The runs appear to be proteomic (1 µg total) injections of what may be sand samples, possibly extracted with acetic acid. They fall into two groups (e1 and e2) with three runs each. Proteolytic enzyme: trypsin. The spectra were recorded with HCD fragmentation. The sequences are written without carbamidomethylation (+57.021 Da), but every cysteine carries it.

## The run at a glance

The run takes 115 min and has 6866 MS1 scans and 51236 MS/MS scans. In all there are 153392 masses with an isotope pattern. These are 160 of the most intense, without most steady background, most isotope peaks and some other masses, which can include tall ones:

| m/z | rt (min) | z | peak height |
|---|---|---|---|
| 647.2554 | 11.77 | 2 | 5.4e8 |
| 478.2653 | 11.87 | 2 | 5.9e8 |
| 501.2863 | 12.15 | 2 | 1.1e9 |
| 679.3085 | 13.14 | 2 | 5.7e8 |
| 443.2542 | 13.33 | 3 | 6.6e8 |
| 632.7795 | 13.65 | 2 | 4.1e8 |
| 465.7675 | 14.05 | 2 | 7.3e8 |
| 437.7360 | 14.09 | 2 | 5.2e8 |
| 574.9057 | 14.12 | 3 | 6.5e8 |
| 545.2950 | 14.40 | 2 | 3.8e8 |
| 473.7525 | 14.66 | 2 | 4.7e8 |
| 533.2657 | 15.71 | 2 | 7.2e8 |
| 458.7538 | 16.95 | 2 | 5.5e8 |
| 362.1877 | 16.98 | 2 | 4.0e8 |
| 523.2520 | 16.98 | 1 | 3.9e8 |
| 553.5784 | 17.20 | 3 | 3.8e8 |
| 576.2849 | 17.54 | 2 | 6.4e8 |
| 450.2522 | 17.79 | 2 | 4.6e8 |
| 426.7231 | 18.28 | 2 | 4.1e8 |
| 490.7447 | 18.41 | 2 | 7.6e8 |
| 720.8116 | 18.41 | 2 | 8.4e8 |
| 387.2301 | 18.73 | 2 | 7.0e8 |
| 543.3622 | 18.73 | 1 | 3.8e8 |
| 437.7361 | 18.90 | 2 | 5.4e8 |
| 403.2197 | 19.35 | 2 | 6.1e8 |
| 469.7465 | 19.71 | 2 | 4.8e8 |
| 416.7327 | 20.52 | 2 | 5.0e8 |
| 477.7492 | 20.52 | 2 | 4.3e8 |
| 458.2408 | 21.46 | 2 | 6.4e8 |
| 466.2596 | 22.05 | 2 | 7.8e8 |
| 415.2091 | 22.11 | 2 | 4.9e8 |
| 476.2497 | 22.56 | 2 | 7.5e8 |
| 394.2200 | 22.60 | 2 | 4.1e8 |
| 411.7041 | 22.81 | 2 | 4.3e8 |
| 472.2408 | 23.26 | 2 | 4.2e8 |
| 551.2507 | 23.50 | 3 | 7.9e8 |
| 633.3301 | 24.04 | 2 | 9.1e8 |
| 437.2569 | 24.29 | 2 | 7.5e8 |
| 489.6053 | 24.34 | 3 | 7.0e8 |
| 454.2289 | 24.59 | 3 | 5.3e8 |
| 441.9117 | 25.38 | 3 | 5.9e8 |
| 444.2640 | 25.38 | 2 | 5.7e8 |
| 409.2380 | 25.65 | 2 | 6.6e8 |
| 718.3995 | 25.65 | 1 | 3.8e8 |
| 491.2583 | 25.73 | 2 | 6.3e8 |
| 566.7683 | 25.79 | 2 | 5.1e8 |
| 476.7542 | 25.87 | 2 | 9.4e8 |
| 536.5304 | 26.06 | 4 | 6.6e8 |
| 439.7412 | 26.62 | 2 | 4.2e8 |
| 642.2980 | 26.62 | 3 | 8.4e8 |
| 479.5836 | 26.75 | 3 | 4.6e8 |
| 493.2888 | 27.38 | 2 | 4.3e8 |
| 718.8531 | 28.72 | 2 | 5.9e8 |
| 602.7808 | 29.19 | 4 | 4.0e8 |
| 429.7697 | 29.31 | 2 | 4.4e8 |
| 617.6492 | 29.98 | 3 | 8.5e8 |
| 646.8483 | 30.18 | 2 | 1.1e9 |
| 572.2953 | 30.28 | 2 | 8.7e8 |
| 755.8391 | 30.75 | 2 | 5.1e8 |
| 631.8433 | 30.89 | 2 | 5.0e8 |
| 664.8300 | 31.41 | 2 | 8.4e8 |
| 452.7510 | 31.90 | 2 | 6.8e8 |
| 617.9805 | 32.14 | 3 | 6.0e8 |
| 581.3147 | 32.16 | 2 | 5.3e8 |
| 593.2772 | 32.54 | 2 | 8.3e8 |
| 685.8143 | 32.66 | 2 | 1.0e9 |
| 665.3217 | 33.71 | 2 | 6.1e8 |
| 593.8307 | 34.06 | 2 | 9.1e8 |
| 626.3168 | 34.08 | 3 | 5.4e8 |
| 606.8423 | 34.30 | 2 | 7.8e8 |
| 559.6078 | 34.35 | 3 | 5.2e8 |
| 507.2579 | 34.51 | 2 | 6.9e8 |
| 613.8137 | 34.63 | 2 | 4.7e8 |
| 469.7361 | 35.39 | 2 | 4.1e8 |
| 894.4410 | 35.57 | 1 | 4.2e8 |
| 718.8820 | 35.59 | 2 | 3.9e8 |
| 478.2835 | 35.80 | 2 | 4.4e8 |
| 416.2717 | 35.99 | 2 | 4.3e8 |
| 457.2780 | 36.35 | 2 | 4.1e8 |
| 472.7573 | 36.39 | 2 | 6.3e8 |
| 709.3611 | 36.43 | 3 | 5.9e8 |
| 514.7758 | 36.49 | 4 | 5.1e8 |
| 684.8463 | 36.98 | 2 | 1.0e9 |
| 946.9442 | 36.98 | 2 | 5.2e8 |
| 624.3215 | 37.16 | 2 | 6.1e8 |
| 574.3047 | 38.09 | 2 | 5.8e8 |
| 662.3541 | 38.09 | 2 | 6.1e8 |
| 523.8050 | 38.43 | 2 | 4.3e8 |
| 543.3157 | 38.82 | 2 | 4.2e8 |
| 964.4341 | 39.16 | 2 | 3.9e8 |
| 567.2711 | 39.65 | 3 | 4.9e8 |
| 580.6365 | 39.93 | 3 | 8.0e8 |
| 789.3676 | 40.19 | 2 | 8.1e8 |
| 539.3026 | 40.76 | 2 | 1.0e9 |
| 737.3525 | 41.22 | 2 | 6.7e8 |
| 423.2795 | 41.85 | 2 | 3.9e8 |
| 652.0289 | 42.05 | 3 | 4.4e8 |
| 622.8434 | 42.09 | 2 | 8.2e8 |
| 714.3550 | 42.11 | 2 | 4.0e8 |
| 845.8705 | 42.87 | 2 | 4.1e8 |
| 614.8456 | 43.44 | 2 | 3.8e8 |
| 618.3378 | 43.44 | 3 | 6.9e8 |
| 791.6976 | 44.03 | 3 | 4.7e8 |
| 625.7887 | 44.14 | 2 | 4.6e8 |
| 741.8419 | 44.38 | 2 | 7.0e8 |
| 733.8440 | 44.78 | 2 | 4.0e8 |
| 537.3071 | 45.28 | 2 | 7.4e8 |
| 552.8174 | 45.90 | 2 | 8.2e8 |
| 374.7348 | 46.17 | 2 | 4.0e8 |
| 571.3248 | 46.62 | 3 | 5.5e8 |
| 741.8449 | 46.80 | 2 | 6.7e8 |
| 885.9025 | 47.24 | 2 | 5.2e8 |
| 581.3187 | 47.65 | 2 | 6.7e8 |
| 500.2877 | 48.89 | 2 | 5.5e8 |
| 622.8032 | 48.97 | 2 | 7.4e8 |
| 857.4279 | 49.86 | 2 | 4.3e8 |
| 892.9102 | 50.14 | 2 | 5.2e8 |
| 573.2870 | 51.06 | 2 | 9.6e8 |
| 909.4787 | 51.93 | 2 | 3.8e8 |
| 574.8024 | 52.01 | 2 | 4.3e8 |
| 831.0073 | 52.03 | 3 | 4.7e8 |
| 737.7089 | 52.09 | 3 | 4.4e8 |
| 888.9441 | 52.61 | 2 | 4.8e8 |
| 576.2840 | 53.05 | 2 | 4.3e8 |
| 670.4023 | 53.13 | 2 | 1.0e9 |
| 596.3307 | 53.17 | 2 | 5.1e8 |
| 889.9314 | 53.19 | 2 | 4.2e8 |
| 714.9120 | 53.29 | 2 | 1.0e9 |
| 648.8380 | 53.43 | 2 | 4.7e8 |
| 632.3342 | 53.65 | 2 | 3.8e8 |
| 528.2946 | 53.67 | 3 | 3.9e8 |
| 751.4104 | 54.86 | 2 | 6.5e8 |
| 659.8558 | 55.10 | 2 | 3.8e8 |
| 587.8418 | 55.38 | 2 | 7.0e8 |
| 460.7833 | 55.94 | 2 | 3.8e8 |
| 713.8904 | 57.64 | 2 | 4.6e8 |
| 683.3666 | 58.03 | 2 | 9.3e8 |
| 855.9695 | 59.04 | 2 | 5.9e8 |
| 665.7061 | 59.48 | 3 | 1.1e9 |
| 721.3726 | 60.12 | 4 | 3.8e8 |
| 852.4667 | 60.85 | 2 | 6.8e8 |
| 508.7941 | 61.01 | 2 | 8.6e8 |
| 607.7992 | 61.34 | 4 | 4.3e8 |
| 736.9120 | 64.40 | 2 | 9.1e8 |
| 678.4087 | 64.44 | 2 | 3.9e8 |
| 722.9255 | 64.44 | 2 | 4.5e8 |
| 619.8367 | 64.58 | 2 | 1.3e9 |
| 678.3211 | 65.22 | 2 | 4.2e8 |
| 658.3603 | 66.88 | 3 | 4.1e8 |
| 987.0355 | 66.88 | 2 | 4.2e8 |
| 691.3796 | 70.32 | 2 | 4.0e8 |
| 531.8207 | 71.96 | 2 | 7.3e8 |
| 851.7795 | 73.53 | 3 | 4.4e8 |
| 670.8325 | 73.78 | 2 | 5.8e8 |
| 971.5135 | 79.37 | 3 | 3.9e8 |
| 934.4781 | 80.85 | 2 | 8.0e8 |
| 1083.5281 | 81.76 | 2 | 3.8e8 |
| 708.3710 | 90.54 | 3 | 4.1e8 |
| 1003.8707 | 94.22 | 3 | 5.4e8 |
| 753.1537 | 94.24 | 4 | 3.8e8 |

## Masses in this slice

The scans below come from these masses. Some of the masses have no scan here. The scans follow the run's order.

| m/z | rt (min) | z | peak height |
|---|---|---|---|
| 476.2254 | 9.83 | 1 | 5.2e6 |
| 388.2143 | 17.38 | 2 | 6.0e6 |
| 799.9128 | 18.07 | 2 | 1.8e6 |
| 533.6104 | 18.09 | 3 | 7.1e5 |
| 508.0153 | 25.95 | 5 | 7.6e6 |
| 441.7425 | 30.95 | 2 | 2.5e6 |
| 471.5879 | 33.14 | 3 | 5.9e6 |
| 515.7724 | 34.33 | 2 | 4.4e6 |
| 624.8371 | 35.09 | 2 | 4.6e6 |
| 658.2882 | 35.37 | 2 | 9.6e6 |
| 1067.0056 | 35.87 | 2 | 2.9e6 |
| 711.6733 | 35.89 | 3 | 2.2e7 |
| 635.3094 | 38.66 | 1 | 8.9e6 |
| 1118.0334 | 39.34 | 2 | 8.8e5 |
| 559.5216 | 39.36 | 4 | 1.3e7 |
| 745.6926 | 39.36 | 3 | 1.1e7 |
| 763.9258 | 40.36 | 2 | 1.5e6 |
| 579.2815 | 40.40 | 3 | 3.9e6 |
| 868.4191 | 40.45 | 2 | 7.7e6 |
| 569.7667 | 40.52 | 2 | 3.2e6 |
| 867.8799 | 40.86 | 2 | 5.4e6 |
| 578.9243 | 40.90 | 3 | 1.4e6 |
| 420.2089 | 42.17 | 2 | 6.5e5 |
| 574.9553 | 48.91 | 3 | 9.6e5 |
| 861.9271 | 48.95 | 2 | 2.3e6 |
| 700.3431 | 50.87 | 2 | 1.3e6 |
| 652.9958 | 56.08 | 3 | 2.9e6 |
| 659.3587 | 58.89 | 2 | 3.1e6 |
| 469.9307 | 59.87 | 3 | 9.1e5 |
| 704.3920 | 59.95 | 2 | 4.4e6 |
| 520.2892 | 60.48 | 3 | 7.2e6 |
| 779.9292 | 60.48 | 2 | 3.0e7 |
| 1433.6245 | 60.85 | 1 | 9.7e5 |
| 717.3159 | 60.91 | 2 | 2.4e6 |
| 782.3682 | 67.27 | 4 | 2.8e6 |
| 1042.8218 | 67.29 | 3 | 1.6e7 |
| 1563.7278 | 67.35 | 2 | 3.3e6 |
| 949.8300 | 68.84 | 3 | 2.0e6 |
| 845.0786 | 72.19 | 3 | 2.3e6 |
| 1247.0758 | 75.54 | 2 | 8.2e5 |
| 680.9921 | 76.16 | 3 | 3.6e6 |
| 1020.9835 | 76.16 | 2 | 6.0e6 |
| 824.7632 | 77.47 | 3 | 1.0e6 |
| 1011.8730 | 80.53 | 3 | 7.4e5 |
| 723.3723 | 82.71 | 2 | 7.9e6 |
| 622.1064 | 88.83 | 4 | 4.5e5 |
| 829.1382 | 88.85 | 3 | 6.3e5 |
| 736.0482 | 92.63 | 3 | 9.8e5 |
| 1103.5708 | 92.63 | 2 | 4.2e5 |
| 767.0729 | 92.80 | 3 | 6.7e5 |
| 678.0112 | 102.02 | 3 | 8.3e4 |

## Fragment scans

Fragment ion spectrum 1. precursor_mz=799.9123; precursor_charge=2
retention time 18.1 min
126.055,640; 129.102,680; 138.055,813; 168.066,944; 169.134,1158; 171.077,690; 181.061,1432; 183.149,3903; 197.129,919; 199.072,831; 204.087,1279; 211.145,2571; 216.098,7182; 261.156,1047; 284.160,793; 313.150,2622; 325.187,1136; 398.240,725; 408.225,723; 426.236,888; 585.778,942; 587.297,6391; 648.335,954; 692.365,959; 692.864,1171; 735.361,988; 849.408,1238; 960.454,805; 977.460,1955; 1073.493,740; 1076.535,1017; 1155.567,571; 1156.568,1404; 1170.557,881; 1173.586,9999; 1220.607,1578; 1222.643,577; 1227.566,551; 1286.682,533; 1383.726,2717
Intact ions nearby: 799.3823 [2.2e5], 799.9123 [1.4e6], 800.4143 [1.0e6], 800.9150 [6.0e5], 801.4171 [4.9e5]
Proposed peptide: SQPLPVQNSSNSVNK, high
What each peak is: 261.16 = y2; 648.34 = y6; 735.36 = y7; 849.41 = y8; 977.46 = y9; 1076.54 = y10; 1173.59 = y11; 587.30 = y11++; 1286.68 = y12; 1383.73 = y13; 692.37 = y13++; 216.10 = b2; 313.15 = b3; 426.24 = b4; 129.10 = y1-H2O; 1155.57 = y11-H2O; 1156.57 = y11-NH3; 199.07 = b2-NH3; 408.23 = b4-H2O; 398.24 = a4; 169.13 = int(PV-CO); 183.15 = int(PL-CO); 197.13 = int(PV); 211.15 = int(PL); 325.19 = int(PVQ); 692.86 = y13++ 13C

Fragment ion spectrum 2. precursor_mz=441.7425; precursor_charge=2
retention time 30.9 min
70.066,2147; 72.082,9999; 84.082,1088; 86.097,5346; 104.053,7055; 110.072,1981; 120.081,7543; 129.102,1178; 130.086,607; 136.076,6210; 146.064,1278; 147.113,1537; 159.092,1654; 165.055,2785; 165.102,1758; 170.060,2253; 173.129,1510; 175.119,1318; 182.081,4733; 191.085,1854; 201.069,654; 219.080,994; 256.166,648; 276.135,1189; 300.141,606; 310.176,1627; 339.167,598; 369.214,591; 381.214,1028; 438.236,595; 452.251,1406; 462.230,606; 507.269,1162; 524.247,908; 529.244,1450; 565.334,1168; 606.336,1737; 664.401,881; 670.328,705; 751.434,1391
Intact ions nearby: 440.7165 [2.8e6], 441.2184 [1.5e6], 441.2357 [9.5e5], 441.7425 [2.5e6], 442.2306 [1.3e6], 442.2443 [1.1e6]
Proposed peptide: MSVLAAYK, high
What each peak is: 147.11 = y1; 310.18 = y2; 381.21 = y3; 452.25 = y4; 565.33 = y5; 664.40 = y6; 751.43 = y7; 219.08 = b2; 129.10 = y1-H2O; 130.09 = y1-NH3; 201.07 = b2-H2O; 300.14 = b3-H2O; 191.09 = a2; 256.17 = int(LAA); 72.08 = Imm-V; 84.08 = Imm-K-NH3; 86.10 = Imm-L/I; 104.05 = Imm-M; 136.08 = Imm-Y

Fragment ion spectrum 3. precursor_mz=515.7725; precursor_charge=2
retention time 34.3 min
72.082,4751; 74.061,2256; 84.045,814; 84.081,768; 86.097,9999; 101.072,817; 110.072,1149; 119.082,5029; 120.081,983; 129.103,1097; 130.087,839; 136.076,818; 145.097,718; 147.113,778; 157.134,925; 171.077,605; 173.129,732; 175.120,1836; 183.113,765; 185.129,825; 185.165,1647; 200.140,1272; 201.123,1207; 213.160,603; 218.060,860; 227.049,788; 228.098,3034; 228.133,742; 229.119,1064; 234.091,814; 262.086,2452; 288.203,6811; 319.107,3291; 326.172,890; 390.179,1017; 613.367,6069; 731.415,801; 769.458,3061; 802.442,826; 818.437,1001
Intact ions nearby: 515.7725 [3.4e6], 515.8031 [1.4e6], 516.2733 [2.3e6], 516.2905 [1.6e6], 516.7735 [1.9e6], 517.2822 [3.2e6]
Proposed peptide: TCGVPLDIR, high
What each peak is: 175.12 = y1; 288.20 = y2; 613.37 = y5; 769.46 = y7; 262.09 = b2; 319.11 = b3; 74.06 = a1; 234.09 = a2; 201.12 = int(LD-CO); 218.06 = int(CG); 229.12 = int(LD); 326.17 = int(PLD); 72.08 = Imm-V; 86.10 = Imm-L/I

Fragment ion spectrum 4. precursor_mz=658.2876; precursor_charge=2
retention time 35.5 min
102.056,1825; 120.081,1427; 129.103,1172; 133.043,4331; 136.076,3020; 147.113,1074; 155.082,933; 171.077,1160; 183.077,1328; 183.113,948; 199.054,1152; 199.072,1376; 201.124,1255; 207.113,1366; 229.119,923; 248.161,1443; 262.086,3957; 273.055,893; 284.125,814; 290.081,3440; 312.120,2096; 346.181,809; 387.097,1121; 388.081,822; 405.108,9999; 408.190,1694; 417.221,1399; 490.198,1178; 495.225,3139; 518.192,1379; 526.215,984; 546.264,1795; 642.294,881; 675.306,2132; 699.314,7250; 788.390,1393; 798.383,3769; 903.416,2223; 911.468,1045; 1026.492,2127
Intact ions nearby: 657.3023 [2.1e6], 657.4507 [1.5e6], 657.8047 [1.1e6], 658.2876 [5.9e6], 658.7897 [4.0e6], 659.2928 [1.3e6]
Proposed peptide: CEDLVGFSCTK, high
What each peak is: 147.11 = y1; 248.16 = y2; 408.19 = y3; 495.23 = y4; 642.29 = y5; 699.31 = y6; 798.38 = y7; 911.47 = y8; 1026.49 = y9; 290.08 = b2; 405.11 = b3; 518.19 = b4; 129.10 = y1-H2O; 387.10 = b3-H2O; 133.04 = a1; 262.09 = a2; 490.20 = a4; 201.12 = int(DL-CO); 229.12 = int(DL); 102.06 = Imm-E; 120.08 = Imm-F

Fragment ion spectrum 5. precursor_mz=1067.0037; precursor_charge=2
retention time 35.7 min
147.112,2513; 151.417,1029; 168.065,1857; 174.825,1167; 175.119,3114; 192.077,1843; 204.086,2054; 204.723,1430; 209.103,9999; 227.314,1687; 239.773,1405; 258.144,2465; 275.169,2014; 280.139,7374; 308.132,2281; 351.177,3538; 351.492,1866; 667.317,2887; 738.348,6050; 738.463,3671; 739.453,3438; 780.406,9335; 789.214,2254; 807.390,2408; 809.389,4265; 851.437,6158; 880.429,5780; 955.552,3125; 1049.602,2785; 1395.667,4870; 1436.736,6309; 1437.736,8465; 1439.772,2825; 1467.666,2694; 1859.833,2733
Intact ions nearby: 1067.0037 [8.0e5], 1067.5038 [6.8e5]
Proposed peptide: AHAASTQAAAATDDAPNFFQK, high
What each peak is: 147.11 = y1; 275.17 = y2; 780.41 = y6; 851.44 = y7; 1395.67 = y13; 209.10 = b2; 280.14 = b3; 351.18 = b4; 667.32 = b7; 738.35 = b8; 809.39 = b9; 880.43 = b10; 258.14 = y2-NH3

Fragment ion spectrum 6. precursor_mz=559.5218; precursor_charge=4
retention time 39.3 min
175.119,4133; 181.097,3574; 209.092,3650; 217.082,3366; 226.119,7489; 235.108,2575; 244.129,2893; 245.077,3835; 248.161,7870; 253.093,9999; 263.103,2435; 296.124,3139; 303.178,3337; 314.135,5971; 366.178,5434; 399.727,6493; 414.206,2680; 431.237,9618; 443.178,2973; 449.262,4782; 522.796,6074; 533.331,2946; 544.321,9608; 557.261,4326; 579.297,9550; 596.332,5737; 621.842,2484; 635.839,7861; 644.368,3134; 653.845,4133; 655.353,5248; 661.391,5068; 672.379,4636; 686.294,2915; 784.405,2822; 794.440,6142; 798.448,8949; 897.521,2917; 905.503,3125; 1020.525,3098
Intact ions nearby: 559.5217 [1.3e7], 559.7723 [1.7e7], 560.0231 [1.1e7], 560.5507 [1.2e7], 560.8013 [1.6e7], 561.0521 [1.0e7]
Proposed peptide: DKPTDENEDFFVHQTAITK, high
What each peak is: 248.16 = y2; 533.33 = y5; 661.39 = y6; 798.45 = y7; 399.73 = y7++; 897.52 = y8; 449.26 = y8++; 522.80 = y9++; 596.33 = y10++; 653.85 = y11++; 244.13 = b2; 557.26 = b5; 686.29 = b6; 644.37 = y6-NH3; 226.12 = b2-H2O; 296.12 = int(PTD-H2O); 314.14 = int(PTD); 443.18 = int(PTDE)

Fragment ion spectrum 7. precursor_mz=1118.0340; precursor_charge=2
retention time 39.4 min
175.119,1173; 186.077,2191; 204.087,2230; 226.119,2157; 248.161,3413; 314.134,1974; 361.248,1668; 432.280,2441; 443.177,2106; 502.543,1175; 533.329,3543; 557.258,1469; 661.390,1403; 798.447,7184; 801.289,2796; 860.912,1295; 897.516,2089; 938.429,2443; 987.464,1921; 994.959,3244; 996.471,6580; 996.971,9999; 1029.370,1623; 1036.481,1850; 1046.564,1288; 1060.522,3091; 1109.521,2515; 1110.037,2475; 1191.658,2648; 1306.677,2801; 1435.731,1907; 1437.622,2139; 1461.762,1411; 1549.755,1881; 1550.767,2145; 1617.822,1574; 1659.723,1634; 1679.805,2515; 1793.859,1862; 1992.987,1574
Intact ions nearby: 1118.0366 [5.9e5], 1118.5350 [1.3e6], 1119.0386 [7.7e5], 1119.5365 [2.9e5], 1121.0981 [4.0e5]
The same neutral mass as scan 6, in a different charge state and at about the same time. The peaks in common include that scan's b5, y2, y5, y6, y7 and y8.
Proposed peptide: DKPTDENEDFFVHQTAITK, high
What each peak is: 248.16 = y2; 361.25 = y3; 432.28 = y4; 533.33 = y5; 661.39 = y6; 798.45 = y7; 897.52 = y8; 1191.66 = y10; 1306.68 = y11; 1435.73 = y12; 1549.76 = y13; 1793.86 = y15; 996.47 = y17++; 1060.52 = y18++; 557.26 = b5; 1437.62 = b12; 987.46 = y17-H2O++; 226.12 = b2-H2O; 1036.48 = b18-NH3++; 1109.52 = p-NH3++; 314.13 = int(PTD); 443.18 = int(PTDE); 996.97 = y17++ 13C; 1550.77 = y13 13C

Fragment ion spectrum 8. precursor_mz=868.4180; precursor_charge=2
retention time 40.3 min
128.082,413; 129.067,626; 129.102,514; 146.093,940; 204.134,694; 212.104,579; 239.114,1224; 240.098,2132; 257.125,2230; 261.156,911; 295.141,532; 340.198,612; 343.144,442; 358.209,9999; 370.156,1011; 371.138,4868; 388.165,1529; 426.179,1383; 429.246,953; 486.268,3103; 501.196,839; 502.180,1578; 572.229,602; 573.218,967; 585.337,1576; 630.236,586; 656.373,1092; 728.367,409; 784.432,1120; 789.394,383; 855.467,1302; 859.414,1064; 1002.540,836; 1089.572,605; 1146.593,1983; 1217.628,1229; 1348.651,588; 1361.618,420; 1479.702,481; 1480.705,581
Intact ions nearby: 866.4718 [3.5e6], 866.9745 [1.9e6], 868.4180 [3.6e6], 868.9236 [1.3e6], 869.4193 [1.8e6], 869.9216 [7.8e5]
Proposed peptide: QQMMAGSFAGAAVGAPGGK, high
What each peak is: 204.13 = y2; 261.16 = y3; 358.21 = y4; 429.25 = y5; 486.27 = y6; 585.34 = y7; 656.37 = y8; 784.43 = y10; 855.47 = y11; 1002.54 = y12; 1089.57 = y13; 1146.59 = y14; 1217.63 = y15; 1479.70 = y17; 257.13 = b2; 388.17 = b3; 129.10 = y1-H2O; 340.20 = y4-H2O; 239.11 = b2-H2O; 240.10 = b2-NH3; 370.16 = b3-H2O; 371.14 = b3-NH3; 501.20 = b4-H2O; 502.18 = b4-NH3; 572.23 = b5-H2O; 573.22 = b5-NH3; 630.24 = b6-NH3; 859.41 = p-H2O++; 129.07 = int(AG); 212.10 = int(PGG); 1480.71 = y17 13C

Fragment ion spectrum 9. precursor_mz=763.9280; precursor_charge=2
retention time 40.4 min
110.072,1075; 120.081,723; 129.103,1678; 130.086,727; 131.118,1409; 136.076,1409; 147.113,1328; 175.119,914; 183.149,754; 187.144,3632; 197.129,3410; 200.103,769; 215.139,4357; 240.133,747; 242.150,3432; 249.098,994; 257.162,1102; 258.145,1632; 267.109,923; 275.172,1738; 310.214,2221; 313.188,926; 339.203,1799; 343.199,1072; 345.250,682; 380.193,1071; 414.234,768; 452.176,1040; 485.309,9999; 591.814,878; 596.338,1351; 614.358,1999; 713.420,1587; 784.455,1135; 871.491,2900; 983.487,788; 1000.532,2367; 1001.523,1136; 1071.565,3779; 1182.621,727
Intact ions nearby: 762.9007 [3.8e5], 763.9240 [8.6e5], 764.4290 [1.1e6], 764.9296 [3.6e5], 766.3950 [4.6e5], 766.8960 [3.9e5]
Proposed peptide: ITLQAESAVEPLQK, high
What each peak is: 147.11 = y1; 275.17 = y2; 485.31 = y4; 614.36 = y5; 713.42 = y6; 784.46 = y7; 871.49 = y8; 1000.53 = y9; 1071.57 = y10; 215.14 = b2; 129.10 = y1-H2O; 130.09 = y1-NH3; 257.16 = y2-H2O; 258.15 = y2-NH3; 596.34 = y5-H2O; 197.13 = b2-H2O; 310.21 = b3-H2O; 187.14 = a2; 200.10 = int(QA); 242.15 = int(LQ); 313.19 = int(LQA); 339.20 = int(PLQ); 343.20 = int(TLQ); 414.23 = int(TLQA)

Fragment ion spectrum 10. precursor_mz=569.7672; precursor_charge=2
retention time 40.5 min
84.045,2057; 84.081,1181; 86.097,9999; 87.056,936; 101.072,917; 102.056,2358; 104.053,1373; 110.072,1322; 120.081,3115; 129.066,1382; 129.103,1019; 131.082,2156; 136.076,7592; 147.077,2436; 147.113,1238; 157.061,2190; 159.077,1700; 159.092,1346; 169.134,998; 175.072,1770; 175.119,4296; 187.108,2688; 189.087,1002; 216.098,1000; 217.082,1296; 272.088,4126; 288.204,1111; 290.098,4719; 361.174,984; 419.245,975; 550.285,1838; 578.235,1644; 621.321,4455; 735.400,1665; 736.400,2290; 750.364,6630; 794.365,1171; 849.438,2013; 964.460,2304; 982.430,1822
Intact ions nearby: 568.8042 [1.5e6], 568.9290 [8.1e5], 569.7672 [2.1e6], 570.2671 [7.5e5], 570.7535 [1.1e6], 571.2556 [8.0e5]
Proposed peptide: SSDVEAMMLR, high
What each peak is: 175.12 = y1; 288.20 = y2; 419.25 = y3; 550.29 = y4; 621.32 = y5; 750.36 = y6; 849.44 = y7; 964.46 = y8; 175.07 = b2; 290.10 = b3; 157.06 = b2-H2O; 272.09 = b3-H2O; 147.08 = a2; 84.05 = Imm-E-H2O; 86.10 = Imm-L/I; 102.06 = Imm-E; 104.05 = Imm-M

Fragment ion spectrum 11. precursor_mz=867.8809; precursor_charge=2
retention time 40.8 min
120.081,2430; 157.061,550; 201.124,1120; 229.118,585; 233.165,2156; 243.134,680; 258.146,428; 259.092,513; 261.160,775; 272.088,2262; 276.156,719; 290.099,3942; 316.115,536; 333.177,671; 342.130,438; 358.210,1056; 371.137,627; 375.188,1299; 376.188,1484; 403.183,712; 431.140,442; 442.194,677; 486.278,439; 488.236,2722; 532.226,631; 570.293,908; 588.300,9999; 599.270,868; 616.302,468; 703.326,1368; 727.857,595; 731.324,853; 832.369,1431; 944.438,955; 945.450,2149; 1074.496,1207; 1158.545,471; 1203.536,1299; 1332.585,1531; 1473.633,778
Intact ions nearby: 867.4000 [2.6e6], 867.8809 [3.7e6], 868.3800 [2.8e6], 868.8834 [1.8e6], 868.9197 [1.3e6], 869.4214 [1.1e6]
Proposed peptide: SSDIEEELEDPGTGEK, high
What each peak is: 276.16 = y2; 333.18 = y3; 588.30 = y6; 703.33 = y7; 832.37 = y8; 945.45 = y9; 1074.50 = y10; 1203.54 = y11; 1332.59 = y12; 290.10 = b3; 403.18 = b4; 532.23 = b5; 258.15 = y2-H2O; 570.29 = y6-H2O; 157.06 = b2-H2O; 272.09 = b3-H2O; 375.19 = a4; 201.12 = int(DI-CO); 229.12 = int(DI); 243.13 = int(IE); 259.09 = int(EE); 342.13 = int(EDP); 442.19 = int(PGTGE)

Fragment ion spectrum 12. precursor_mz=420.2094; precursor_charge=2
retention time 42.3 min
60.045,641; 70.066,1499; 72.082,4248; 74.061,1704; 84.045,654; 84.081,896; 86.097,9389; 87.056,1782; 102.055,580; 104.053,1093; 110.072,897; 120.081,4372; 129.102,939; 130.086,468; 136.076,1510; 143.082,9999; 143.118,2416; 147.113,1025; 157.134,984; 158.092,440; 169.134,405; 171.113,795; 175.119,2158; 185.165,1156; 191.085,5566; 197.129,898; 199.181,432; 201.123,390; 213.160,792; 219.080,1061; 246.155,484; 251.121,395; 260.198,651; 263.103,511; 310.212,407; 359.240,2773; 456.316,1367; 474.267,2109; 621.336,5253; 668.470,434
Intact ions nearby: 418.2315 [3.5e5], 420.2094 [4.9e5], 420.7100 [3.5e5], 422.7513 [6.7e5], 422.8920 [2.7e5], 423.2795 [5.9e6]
Proposed peptide: SMFDLAR, high
What each peak is: 175.12 = y1; 246.16 = y2; 359.24 = y3; 474.27 = y4; 621.34 = y5; 219.08 = b2; 158.09 = y1-NH3; 60.05 = a1; 191.09 = a2; 263.10 = int(FD); 86.10 = Imm-L/I; 104.05 = Imm-M; 120.08 = Imm-F

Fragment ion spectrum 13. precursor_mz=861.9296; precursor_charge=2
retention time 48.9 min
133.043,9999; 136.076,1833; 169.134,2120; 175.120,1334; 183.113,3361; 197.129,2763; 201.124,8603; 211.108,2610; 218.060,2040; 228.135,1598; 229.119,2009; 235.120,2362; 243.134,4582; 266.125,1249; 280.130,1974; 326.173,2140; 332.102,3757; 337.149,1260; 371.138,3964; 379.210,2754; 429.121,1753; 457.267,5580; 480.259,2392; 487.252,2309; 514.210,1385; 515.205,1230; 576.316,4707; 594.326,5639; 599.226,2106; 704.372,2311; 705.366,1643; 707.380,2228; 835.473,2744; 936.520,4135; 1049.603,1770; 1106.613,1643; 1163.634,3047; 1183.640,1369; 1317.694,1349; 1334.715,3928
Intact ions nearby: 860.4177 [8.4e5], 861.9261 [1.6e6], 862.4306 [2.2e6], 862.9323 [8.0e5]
Proposed peptide: EVCGNGGLTLQHPVEL, high
What each peak is: 457.27 = y4; 594.33 = y5; 835.47 = y7; 936.52 = y8; 1049.60 = y9; 1106.61 = y10; 1163.63 = y11; 1334.72 = y13; 229.12 = b2; 243.13 = y2-H2O; 576.32 = y5-H2O; 704.37 = y6-H2O; 705.37 = y6-NH3; 1317.69 = y13-NH3; 211.11 = b2-H2O; 371.14 = b3-H2O; 599.23 = b6-H2O; 201.12 = a2; 169.13 = int(PV-CO); 197.13 = int(PV); 218.06 = int(CG); 228.14 = int(GGL); 235.12 = int(HP); 266.13 = int(QH); 326.17 = int(PVE); 332.10 = int(CGN); 379.21 = int(LQH); 480.26 = int(TLQH); 133.04 = Imm-C(cam)

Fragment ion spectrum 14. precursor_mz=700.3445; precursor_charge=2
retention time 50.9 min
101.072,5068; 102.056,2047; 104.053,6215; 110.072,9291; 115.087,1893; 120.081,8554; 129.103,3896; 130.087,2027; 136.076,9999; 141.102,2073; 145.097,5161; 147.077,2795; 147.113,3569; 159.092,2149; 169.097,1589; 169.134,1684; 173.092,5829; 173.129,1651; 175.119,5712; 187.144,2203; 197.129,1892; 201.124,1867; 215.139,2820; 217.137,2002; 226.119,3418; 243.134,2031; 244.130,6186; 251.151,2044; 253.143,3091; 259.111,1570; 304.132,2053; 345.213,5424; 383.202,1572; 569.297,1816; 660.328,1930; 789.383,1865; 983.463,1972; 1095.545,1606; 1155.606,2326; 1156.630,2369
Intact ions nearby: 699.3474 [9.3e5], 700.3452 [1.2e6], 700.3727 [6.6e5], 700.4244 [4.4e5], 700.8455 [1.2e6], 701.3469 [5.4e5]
Proposed peptide: TAMLTNNMFLDK with an M+1 precursor, low
What each peak is: 147.11 = y1; 1095.55 = y9; 173.09 = b2; 304.13 = b3; 129.10 = y1-H2O; 130.09 = y1-NH3; 244.13 = y2-H2O; 145.10 = a2; 104.05 = Imm-M; 120.08 = Imm-F

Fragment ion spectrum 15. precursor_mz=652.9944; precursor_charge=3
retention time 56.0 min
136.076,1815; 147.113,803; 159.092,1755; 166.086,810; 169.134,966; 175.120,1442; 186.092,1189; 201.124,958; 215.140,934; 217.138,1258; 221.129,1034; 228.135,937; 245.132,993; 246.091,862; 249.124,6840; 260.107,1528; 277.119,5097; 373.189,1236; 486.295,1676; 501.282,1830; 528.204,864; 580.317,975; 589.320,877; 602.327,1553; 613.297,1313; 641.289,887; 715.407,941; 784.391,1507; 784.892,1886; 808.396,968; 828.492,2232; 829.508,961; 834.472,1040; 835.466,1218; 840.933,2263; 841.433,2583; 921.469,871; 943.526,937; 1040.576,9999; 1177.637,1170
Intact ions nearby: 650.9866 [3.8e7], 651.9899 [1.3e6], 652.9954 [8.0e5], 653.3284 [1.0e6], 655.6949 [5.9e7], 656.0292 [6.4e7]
Proposed peptide: FEIMQMHPDIITPQTR, high
What each peak is: 175.12 = y1; 501.28 = y4; 602.33 = y5; 715.41 = y6; 828.49 = y7; 943.53 = y8; 1040.58 = y9; 1177.64 = y10; 589.32 = y10++; 784.39 = y13++; 840.93 = y14++; 277.12 = b2; 580.32 = y10-H2O++; 249.12 = a2; 215.14 = int(IT); 217.14 = int(IM-CO); 245.13 = int(IM); 260.11 = int(MQ); 373.19 = int(IMQ); 528.20 = int(MQMH); 784.89 = y13++ 13C; 841.43 = y14++ 13C

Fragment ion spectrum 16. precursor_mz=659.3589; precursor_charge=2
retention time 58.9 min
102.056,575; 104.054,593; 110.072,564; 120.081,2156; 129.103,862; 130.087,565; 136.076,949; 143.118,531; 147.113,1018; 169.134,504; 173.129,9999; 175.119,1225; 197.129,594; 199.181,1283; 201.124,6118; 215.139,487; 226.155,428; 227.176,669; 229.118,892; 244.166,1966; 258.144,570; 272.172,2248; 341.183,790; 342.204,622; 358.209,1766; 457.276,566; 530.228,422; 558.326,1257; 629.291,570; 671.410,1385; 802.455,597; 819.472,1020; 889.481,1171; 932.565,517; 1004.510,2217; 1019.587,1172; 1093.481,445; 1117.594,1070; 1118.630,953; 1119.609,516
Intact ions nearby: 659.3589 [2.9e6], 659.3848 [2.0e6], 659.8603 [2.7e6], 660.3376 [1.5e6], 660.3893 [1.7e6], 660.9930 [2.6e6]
Proposed peptide: SLIDSMLTVNPK, high
What each peak is: 147.11 = y1; 244.17 = y2; 358.21 = y3; 457.28 = y4; 558.33 = y5; 671.41 = y6; 802.46 = y7; 889.48 = y8; 1004.51 = y9; 1117.59 = y10; 201.12 = b2; 129.10 = y1-H2O; 130.09 = y1-NH3; 226.16 = y2-H2O; 341.18 = y3-NH3; 629.29 = b6-H2O; 173.13 = a2; 197.13 = int(LT-H2O); 199.18 = int(LI-CO); 215.14 = int(LT); 227.18 = int(LI); 229.12 = int(ID); 342.20 = int(LID); 104.05 = Imm-M

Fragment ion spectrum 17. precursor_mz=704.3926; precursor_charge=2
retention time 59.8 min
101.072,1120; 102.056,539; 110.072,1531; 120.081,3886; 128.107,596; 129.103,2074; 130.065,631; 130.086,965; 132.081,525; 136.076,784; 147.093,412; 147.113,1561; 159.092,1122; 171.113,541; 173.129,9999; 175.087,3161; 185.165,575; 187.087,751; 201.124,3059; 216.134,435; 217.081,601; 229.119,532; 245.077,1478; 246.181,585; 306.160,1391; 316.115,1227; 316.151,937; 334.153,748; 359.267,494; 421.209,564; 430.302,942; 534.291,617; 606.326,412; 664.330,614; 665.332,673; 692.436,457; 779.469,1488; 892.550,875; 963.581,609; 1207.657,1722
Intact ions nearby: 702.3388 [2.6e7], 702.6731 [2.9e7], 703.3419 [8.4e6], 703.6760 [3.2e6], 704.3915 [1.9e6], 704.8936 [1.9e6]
Proposed peptide: TVDEALSYVALVK, high
What each peak is: 147.11 = y1; 246.18 = y2; 359.27 = y3; 430.30 = y4; 692.44 = y6; 779.47 = y7; 892.55 = y8; 963.58 = y9; 1207.66 = y11; 201.12 = b2; 316.15 = b3; 129.10 = y1-H2O; 130.09 = y1-NH3; 173.13 = a2; 171.11 = int(VA); 217.08 = int(DE-CO); 245.08 = int(DE); 316.12 = int(DEA); 421.21 = int(SYVA); 102.06 = Imm-E; 136.08 = Imm-Y

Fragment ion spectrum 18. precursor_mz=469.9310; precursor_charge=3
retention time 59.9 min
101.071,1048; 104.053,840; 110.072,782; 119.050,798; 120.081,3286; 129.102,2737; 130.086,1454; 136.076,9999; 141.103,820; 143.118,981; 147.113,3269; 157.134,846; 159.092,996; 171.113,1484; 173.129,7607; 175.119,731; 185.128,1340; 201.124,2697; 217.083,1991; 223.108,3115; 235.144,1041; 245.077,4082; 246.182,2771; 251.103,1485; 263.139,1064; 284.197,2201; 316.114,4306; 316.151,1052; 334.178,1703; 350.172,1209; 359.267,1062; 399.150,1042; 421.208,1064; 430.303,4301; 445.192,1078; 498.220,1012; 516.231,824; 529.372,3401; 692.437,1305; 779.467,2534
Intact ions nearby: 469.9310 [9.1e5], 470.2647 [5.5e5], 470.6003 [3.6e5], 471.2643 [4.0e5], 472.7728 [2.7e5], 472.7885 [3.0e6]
The same neutral mass as scan 17, at another charge and at about the same time. Shared peaks include scan 17's b2, b3, y1, y2, y3, y4, y6 and y7.
Proposed peptide: TVDEALSYVALVK, high
What each peak is: 147.11 = y1; 246.18 = y2; 359.27 = y3; 430.30 = y4; 529.37 = y5; 692.44 = y6; 779.47 = y7; 201.12 = b2; 316.15 = b3; 445.19 = b4; 516.23 = b5; 129.10 = y1-H2O; 130.09 = y1-NH3; 498.22 = b5-H2O; 173.13 = a2; 143.12 = int(VA-CO); 157.13 = int(AL-CO); 171.11 = int(VA); 185.13 = int(AL); 217.08 = int(DE-CO); 223.11 = int(SY-CO); 235.14 = int(YV-CO); 245.08 = int(DE); 251.10 = int(SY); 263.14 = int(YV); 284.20 = int(VAL); 316.11 = int(DEA); 334.18 = int(YVA); 350.17 = int(SYV); 421.21 = int(SYVA); 136.08 = Imm-Y

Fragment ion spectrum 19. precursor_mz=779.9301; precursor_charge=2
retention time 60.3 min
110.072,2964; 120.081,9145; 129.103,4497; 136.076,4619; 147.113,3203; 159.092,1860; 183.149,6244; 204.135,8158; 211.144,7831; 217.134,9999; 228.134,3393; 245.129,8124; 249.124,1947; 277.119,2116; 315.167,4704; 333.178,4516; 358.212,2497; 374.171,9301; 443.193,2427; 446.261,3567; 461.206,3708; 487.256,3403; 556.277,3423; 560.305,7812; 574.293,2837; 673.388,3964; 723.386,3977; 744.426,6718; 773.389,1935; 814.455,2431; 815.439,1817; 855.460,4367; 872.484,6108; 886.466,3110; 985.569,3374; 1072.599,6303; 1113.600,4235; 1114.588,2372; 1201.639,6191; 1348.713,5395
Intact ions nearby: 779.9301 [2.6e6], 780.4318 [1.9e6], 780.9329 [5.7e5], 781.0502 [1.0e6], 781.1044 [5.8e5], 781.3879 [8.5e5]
Proposed peptide: LPFESIQAINLEGK, high
What each peak is: 147.11 = y1; 204.14 = y2; 333.18 = y3; 446.26 = y4; 560.31 = y5; 673.39 = y6; 744.43 = y7; 872.48 = y8; 985.57 = y9; 1072.60 = y10; 1201.64 = y11; 1348.71 = y12; 723.39 = y13++; 211.14 = b2; 358.21 = b3; 487.26 = b4; 574.29 = b5; 815.44 = b7; 886.47 = b8; 1113.60 = b10; 129.10 = y1-H2O; 315.17 = y3-H2O; 855.46 = y8-NH3; 556.28 = b5-H2O; 183.15 = a2; 217.13 = int(PF-CO); 228.13 = int(IN); 245.13 = int(PF); 249.12 = int(FE-CO); 277.12 = int(FE); 374.17 = int(PFE); 461.21 = int(PFES); 120.08 = Imm-F

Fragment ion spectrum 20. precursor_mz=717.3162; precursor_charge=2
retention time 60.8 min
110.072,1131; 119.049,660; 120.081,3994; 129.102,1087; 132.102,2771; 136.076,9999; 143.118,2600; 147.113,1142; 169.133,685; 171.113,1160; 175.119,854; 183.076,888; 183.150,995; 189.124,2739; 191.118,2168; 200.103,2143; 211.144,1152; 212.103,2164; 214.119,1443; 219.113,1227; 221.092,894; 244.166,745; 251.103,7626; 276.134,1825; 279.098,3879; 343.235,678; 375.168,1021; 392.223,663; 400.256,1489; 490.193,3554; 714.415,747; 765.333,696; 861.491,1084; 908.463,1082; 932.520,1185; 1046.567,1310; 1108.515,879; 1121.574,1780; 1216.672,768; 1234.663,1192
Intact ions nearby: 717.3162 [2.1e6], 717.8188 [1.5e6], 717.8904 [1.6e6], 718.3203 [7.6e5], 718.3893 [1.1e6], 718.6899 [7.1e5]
Proposed peptide: DYLGGSPNYDYGL, fairly high
What each peak is: 132.10 = y1; 189.12 = y2; 279.10 = b2; 171.11 = y2-H2O; 251.10 = a2; 375.17 = int(PNY); 490.19 = int(PNYD); 136.08 = Imm-Y
Probable second peptide in the scan: AFGLNAFNSLGPVK, 2+, precursor 717.89. Ions: 147.11 = y1; 219.11 = b2; 276.13 = b3; 343.24 = y3; 400.26 = y4; 714.42 = y7; 932.52 = y9; 1046.57 = y10; 1216.67 = y12

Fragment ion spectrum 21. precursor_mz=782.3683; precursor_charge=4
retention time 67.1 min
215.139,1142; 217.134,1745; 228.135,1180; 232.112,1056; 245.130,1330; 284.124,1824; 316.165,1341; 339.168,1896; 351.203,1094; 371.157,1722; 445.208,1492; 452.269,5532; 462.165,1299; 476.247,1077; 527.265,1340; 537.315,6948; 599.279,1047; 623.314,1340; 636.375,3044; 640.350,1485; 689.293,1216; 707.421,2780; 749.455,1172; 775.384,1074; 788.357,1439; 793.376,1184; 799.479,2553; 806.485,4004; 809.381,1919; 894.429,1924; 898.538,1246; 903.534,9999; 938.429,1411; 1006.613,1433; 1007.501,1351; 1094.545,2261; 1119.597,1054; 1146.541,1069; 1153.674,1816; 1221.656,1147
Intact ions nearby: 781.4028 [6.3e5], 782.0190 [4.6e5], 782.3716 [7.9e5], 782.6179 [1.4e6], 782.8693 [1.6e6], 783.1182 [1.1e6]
Proposed peptide: DSVCVAGVCAEDQPFAEATSEPGITFVAAK, fairly high
What each peak is: 636.38 = y6; 749.46 = y7; 806.49 = y8; 903.53 = y9; 452.27 = y9++; 1119.60 = y11; 462.17 = b4; 689.29 = b7; 788.36 = b8; 284.12 = b3-H2O; 228.14 = int(VAG); 316.17 = int(PFA); 371.16 = int(SEPG); 445.21 = int(PFAE)

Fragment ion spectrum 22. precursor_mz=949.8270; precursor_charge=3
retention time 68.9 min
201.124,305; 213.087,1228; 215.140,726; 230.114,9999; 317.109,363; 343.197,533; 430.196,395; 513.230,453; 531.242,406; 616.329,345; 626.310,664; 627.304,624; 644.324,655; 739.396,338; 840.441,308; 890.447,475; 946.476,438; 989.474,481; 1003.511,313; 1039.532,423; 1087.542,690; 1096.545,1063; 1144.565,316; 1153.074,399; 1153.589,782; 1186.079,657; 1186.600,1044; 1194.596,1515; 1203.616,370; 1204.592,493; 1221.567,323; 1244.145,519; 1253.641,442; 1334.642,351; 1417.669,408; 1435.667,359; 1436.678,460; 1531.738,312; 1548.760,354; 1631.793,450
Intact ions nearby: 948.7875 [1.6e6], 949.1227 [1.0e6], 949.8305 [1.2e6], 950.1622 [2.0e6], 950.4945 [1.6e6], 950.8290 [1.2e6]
Proposed peptide: TLSDNILTLGNAHHGAYLNADLTVIPN, fairly high
What each peak is: 230.11 = y2; 343.20 = y3; 215.14 = b2; 531.24 = b5; 644.32 = b6; 946.48 = b18++; 1003.51 = b19++; 1096.55 = b21++; 1153.07 = b22++; 1203.62 = b23++; 213.09 = y2-NH3; 513.23 = b5-H2O; 626.31 = b6-H2O; 627.30 = b6-NH3; 739.40 = b7-H2O; 840.44 = b8-H2O; 1087.54 = b21-H2O++; 1144.57 = b22-NH3++; 1194.60 = b23-H2O++; 1244.15 = b24-H2O++; 616.33 = a6; 201.12 = int(LS); 317.11 = int(SDN); 430.20 = int(LSDN)

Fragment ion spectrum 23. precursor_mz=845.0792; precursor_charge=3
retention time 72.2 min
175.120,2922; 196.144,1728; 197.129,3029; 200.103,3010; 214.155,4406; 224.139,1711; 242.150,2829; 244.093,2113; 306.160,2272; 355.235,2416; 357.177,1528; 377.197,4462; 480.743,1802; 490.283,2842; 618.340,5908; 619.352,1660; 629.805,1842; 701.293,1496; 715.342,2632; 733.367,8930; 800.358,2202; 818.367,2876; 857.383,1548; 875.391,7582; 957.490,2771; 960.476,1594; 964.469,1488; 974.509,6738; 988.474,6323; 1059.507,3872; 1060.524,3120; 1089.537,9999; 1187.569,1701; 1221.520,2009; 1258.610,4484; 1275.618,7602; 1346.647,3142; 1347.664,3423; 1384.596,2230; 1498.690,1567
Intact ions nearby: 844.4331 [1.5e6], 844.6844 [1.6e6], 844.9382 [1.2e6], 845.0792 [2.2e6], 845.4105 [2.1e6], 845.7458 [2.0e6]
Proposed peptide: YTEHSTVGIAQAWDQLDQLAMR, high
What each peak is: 175.12 = y1; 306.16 = y2; 377.20 = y3; 490.28 = y4; 618.34 = y5; 733.37 = y6; 974.51 = y8; 1089.54 = y9; 1275.62 = y10; 1346.65 = y11; 818.37 = b7; 875.39 = b8; 988.47 = b9; 1059.51 = b10; 1187.57 = b11; 1258.61 = b12; 629.81 = b12++; 957.49 = y8-NH3; 701.29 = b6-H2O; 800.36 = b7-H2O; 857.38 = b8-H2O; 960.48 = a9; 200.10 = int(AQ); 214.16 = int(QL-CO); 242.15 = int(QL); 244.09 = int(DQ); 357.18 = int(DQL)

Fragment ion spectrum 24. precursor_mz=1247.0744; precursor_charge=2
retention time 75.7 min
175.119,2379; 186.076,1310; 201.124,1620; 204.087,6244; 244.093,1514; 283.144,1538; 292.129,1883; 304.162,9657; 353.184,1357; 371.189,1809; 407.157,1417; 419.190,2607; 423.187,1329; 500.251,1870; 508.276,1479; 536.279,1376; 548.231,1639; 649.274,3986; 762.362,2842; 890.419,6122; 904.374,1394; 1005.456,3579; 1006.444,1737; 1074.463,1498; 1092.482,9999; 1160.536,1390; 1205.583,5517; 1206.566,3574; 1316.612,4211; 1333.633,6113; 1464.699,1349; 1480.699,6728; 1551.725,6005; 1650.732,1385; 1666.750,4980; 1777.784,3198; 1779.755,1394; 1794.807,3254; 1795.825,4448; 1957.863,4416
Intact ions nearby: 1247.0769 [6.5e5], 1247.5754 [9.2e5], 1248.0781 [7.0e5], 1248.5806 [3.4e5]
Proposed peptide: LSSTFYQDAFQLSDQLTEDER, high
What each peak is: 175.12 = y1; 304.16 = y2; 419.19 = y3; 548.23 = y4; 649.27 = y5; 762.36 = y6; 890.42 = y7; 1005.46 = y8; 1092.48 = y9; 1205.58 = y10; 1333.63 = y11; 1480.70 = y12; 1551.73 = y13; 1666.75 = y14; 1794.81 = y15; 1957.86 = y16; 201.12 = b2; 536.28 = b5; 1160.54 = b10; 1074.46 = y9-H2O; 1316.61 = y11-NH3; 1777.78 = y15-NH3; 371.19 = b4-H2O; 508.28 = a5; 244.09 = int(QD); 292.13 = int(YQ); 407.16 = int(YQD); 423.19 = int(SSTF); 1795.83 = y15 13C

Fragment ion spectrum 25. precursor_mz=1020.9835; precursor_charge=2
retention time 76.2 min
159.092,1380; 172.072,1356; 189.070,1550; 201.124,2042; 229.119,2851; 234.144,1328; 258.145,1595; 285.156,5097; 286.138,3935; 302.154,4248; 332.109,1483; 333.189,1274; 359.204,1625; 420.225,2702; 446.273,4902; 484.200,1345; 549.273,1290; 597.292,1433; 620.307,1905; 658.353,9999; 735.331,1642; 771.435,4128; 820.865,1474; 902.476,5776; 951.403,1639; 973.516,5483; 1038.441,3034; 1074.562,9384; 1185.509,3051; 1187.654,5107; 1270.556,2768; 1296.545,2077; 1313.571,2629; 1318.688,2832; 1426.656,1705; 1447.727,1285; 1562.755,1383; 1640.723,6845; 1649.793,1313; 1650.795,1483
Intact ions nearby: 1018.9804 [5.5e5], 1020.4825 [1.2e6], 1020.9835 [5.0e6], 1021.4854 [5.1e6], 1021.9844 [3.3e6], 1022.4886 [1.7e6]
Proposed peptide: VEYSDEMLTAMLPDIASR, high
What each peak is: 333.19 = y3; 446.27 = y4; 658.35 = y6; 771.44 = y7; 902.48 = y8; 973.52 = y9; 1074.56 = y10; 1187.65 = y11; 1318.69 = y12; 1447.73 = y13; 1562.76 = y14; 1649.79 = y15; 229.12 = b2; 201.12 = a2; 332.11 = int(SDE); 1650.80 = y15 13C

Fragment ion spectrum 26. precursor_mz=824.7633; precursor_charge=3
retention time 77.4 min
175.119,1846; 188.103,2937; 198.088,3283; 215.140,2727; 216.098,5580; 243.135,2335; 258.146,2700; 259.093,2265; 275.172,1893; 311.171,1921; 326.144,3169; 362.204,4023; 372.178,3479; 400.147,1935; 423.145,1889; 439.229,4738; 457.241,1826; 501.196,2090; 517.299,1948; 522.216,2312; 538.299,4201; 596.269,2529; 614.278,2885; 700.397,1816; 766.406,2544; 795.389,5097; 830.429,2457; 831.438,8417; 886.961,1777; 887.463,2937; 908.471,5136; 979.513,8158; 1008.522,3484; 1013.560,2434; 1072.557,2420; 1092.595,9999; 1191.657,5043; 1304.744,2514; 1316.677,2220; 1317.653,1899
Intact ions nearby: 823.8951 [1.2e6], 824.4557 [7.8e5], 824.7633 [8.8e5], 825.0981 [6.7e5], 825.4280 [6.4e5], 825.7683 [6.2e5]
Proposed peptide: NTLEELLETIDQNKPQMISQK, fairly high
What each peak is: 275.17 = y2; 362.20 = y3; 831.44 = y7; 1316.68 = y11; 830.43 = y14++; 886.96 = y15++; 1072.56 = y18++; 216.10 = b2; 258.15 = y2-NH3; 198.09 = b2-H2O; 311.17 = b3-H2O; 188.10 = a2; 372.18 = int(LEE); 887.46 = y15++ 13C
Probable second peptide in the scan: GTGGALVLAIYDEIQK, 2+, precursor 824.45. Ions: 457.24 = b6; 517.30 = y4; 795.39 = y6; 908.47 = y7; 979.51 = y8; 1092.60 = y9; 1304.74 = y11

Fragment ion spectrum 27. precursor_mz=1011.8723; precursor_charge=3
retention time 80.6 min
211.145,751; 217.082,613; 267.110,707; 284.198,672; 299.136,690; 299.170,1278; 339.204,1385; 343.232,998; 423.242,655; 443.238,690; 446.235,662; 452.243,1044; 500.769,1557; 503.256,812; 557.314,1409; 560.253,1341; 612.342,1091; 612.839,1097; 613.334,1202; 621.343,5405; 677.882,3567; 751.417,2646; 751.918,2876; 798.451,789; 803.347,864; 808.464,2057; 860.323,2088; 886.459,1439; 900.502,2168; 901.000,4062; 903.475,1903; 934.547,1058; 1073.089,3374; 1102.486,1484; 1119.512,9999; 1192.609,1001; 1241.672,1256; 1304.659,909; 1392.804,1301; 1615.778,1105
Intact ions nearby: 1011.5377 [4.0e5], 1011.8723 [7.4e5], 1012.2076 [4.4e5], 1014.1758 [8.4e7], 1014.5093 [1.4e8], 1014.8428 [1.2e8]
Proposed peptide: EHGVRPINPLQLFINALPGTCNNTDLK with an M+2 precursor, fairly high
What each peak is: 1119.51 = y10; 560.25 = y10++; 267.11 = b2; 903.48 = b8; 452.24 = b8++; 500.77 = b9++; 557.31 = b10++; 1241.67 = b11; 621.34 = b11++; 677.88 = b12++; 751.42 = b13++; 900.50 = b16++; 1102.49 = y10-NH3; 886.46 = b8-NH3; 443.24 = b8-H2O++; 612.34 = b11-H2O++; 211.15 = int(PI); 217.08 = int(TD); 299.17 = int(INA); 339.20 = int(PLQ); 612.84 = b11-H2O++ 13C; 751.92 = b13++ 13C; 901.00 = b16++ 13C

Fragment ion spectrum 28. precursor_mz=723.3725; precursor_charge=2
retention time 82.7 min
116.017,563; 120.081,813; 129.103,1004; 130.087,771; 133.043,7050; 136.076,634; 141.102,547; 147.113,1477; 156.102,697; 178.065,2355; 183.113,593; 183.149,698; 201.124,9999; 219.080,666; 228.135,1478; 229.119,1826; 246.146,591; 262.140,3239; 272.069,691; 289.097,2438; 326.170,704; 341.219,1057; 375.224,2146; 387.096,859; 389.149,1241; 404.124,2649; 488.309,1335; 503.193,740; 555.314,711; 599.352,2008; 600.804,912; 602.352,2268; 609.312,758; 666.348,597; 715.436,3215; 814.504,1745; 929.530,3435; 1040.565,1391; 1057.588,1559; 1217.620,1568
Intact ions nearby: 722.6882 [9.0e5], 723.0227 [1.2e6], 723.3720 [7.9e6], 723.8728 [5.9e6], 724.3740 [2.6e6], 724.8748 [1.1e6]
Proposed peptide: DICQDVLNLLDK, high
What each peak is: 147.11 = y1; 262.14 = y2; 375.22 = y3; 488.31 = y4; 602.35 = y5; 715.44 = y6; 814.50 = y7; 929.53 = y8; 1057.59 = y9; 1217.62 = y10; 609.31 = y10++; 229.12 = b2; 389.15 = b3; 129.10 = y1-H2O; 130.09 = y1-NH3; 1040.57 = y9-NH3; 600.80 = y10-NH3++; 201.12 = a2; 228.14 = int(LN); 289.10 = int(CQ); 341.22 = int(LNL); 404.12 = int(CQD); 503.19 = int(CQDV); 133.04 = Imm-C(cam)

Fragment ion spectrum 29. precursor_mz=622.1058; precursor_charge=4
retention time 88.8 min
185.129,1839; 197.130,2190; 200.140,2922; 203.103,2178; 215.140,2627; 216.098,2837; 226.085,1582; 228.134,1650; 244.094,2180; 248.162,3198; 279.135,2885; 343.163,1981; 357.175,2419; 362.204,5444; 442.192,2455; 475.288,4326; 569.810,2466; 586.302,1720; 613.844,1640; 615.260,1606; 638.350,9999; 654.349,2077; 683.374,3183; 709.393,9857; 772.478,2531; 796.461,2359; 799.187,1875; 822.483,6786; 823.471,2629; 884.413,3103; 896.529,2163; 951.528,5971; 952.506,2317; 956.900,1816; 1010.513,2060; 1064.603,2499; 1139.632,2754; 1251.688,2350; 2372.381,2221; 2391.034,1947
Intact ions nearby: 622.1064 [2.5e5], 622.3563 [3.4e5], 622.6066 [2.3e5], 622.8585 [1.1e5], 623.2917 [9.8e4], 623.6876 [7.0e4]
Proposed peptide: LKPTNELVENLVAIELAYINTK, high
What each peak is: 248.16 = y2; 362.20 = y3; 475.29 = y4; 638.35 = y5; 709.39 = y6; 822.48 = y7; 951.53 = y8; 1064.60 = y9; 683.37 = b6; 796.46 = b7; 569.81 = b10++; 1251.69 = b11; 823.47 = b15-H2O++; 185.13 = int(AI); 200.14 = int(NL-CO); 216.10 = int(TN); 226.09 = int(NE-H2O); 228.13 = int(NL); 244.09 = int(NE); 343.16 = int(VEN); 357.18 = int(NEL); 442.19 = int(PTNE); 654.35 = int(PTNELV)

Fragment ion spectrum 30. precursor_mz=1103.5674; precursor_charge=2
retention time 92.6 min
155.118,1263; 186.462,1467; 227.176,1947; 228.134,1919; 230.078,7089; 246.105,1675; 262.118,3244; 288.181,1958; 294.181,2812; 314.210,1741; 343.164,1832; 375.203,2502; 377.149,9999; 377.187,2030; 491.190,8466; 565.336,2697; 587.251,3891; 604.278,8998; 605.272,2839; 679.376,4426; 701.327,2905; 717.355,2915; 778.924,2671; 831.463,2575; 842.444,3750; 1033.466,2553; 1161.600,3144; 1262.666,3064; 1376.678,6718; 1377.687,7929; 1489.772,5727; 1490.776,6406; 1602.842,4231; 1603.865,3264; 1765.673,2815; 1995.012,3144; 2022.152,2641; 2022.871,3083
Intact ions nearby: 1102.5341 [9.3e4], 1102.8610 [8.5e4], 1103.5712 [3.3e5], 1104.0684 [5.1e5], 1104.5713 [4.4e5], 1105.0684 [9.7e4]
Proposed peptide: NDFNILLNTATFYNALSFK, high
What each peak is: 294.18 = y2; 565.34 = y5; 679.38 = y6; 842.44 = y7; 1161.60 = y10; 1262.67 = y11; 1376.68 = y12; 1489.77 = y13; 1602.84 = y14; 230.08 = b2; 377.15 = b3; 491.19 = b4; 604.28 = b5; 717.36 = b6; 587.25 = b5-NH3; 227.18 = int(IL); 228.13 = int(NI); 262.12 = int(FN); 375.20 = int(FNI); 1377.69 = y12 13C; 1490.78 = y13 13C

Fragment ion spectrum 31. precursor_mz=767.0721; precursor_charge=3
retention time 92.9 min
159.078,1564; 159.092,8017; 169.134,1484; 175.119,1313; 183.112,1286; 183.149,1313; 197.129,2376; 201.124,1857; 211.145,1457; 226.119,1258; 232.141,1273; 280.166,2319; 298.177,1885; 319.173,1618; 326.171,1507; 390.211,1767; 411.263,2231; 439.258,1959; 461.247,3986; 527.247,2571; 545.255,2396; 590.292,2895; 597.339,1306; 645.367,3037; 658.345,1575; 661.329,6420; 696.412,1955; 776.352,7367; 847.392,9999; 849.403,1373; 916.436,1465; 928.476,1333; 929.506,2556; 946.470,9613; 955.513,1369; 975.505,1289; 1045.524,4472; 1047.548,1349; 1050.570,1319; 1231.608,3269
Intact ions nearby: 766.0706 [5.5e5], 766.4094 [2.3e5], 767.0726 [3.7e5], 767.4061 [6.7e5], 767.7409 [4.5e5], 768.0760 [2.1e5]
Proposed peptide: ASADSILPVTLWVVADAEAASGR, high
What each peak is: 175.12 = y1; 232.14 = y2; 319.17 = y3; 390.21 = y4; 461.25 = y5; 590.29 = y6; 661.33 = y7; 776.35 = y8; 847.39 = y9; 946.47 = y10; 1045.52 = y11; 1231.61 = y12; 159.08 = b2; 545.26 = b6; 658.35 = b7; 955.51 = b10; 527.25 = b6-H2O; 169.13 = int(PV-CO); 183.11 = int(SI-H2O); 183.15 = int(LP-CO); 197.13 = int(PV); 201.12 = int(SI); 211.15 = int(LP); 280.17 = int(PVT-H2O); 298.18 = int(PVT); 411.26 = int(SILP); 597.34 = int(PVTLW); 696.41 = int(PVTLWV); 159.09 = Imm-W

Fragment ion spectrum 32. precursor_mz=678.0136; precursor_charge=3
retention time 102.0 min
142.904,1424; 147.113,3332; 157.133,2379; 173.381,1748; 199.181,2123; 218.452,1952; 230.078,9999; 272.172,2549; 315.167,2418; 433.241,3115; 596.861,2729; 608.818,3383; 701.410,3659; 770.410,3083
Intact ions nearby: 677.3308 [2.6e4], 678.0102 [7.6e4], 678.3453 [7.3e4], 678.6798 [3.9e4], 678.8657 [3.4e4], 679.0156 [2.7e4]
Proposed peptide: DNLVTCLADLFHSIASQK, fairly high
What each peak is: 147.11 = y1; 433.24 = y4; 770.41 = y7; 608.82 = y11++; 230.08 = b2; 315.17 = a3

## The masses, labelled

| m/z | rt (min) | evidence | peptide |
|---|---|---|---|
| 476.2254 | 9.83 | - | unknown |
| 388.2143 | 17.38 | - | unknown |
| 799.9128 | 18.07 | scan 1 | SQPLPVQNSSNSVNK |
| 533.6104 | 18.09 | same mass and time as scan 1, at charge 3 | SQPLPVQNSSNSVNK |
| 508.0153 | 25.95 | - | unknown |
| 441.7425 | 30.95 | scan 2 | MSVLAAYK |
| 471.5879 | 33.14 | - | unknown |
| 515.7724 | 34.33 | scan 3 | TCGVPLDIR |
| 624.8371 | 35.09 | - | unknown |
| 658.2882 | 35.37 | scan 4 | CEDLVGFSCTK |
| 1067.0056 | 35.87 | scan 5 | AHAASTQAAAATDDAPNFFQK |
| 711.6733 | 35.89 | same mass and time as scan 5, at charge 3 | AHAASTQAAAATDDAPNFFQK |
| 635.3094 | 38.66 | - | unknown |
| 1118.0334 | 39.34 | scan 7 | DKPTDENEDFFVHQTAITK |
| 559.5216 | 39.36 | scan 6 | DKPTDENEDFFVHQTAITK |
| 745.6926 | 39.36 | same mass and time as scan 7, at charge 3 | DKPTDENEDFFVHQTAITK |
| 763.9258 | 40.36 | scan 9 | ITLQAESAVEPLQK |
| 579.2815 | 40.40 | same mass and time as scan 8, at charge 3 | QQMMAGSFAGAAVGAPGGK |
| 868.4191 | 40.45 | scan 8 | QQMMAGSFAGAAVGAPGGK |
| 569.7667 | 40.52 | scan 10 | SSDVEAMMLR |
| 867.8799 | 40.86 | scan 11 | SSDIEEELEDPGTGEK |
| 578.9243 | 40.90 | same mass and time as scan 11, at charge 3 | SSDIEEELEDPGTGEK |
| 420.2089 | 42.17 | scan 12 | SMFDLAR |
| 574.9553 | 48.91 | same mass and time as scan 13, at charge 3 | EVCGNGGLTLQHPVEL |
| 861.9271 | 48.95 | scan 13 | EVCGNGGLTLQHPVEL |
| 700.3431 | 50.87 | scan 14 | TAMLTNNMFLDK with an M+1 precursor (uncertain) |
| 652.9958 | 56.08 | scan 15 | FEIMQMHPDIITPQTR |
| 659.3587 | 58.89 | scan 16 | SLIDSMLTVNPK |
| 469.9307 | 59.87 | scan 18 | TVDEALSYVALVK |
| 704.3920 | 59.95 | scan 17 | TVDEALSYVALVK |
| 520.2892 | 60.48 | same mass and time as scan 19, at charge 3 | LPFESIQAINLEGK |
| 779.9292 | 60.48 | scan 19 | LPFESIQAINLEGK |
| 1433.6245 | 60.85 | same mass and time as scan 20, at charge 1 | DYLGGSPNYDYGL |
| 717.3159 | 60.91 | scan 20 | DYLGGSPNYDYGL |
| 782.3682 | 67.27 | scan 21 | DSVCVAGVCAEDQPFAEATSEPGITFVAAK |
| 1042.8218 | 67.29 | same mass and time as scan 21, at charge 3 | DSVCVAGVCAEDQPFAEATSEPGITFVAAK |
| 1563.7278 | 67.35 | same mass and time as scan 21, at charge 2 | DSVCVAGVCAEDQPFAEATSEPGITFVAAK |
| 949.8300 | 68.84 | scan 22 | TLSDNILTLGNAHHGAYLNADLTVIPN |
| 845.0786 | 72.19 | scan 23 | YTEHSTVGIAQAWDQLDQLAMR |
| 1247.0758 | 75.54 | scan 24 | LSSTFYQDAFQLSDQLTEDER |
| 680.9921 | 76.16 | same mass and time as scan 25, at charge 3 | VEYSDEMLTAMLPDIASR |
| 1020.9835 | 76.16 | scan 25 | VEYSDEMLTAMLPDIASR |
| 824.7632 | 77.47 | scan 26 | NTLEELLETIDQNKPQMISQK |
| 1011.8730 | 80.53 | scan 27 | EHGVRPINPLQLFINALPGTCNNTDLK with an M+2 precursor |
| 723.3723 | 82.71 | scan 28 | DICQDVLNLLDK |
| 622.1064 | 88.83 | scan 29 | LKPTNELVENLVAIELAYINTK |
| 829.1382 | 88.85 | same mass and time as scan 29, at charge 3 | LKPTNELVENLVAIELAYINTK |
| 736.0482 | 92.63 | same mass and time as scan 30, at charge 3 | NDFNILLNTATFYNALSFK |
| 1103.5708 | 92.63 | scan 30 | NDFNILLNTATFYNALSFK |
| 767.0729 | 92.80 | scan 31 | ASADSILPVTLWVVADAEAASGR |
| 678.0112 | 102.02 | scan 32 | DNLVTCLADLFHSIASQK |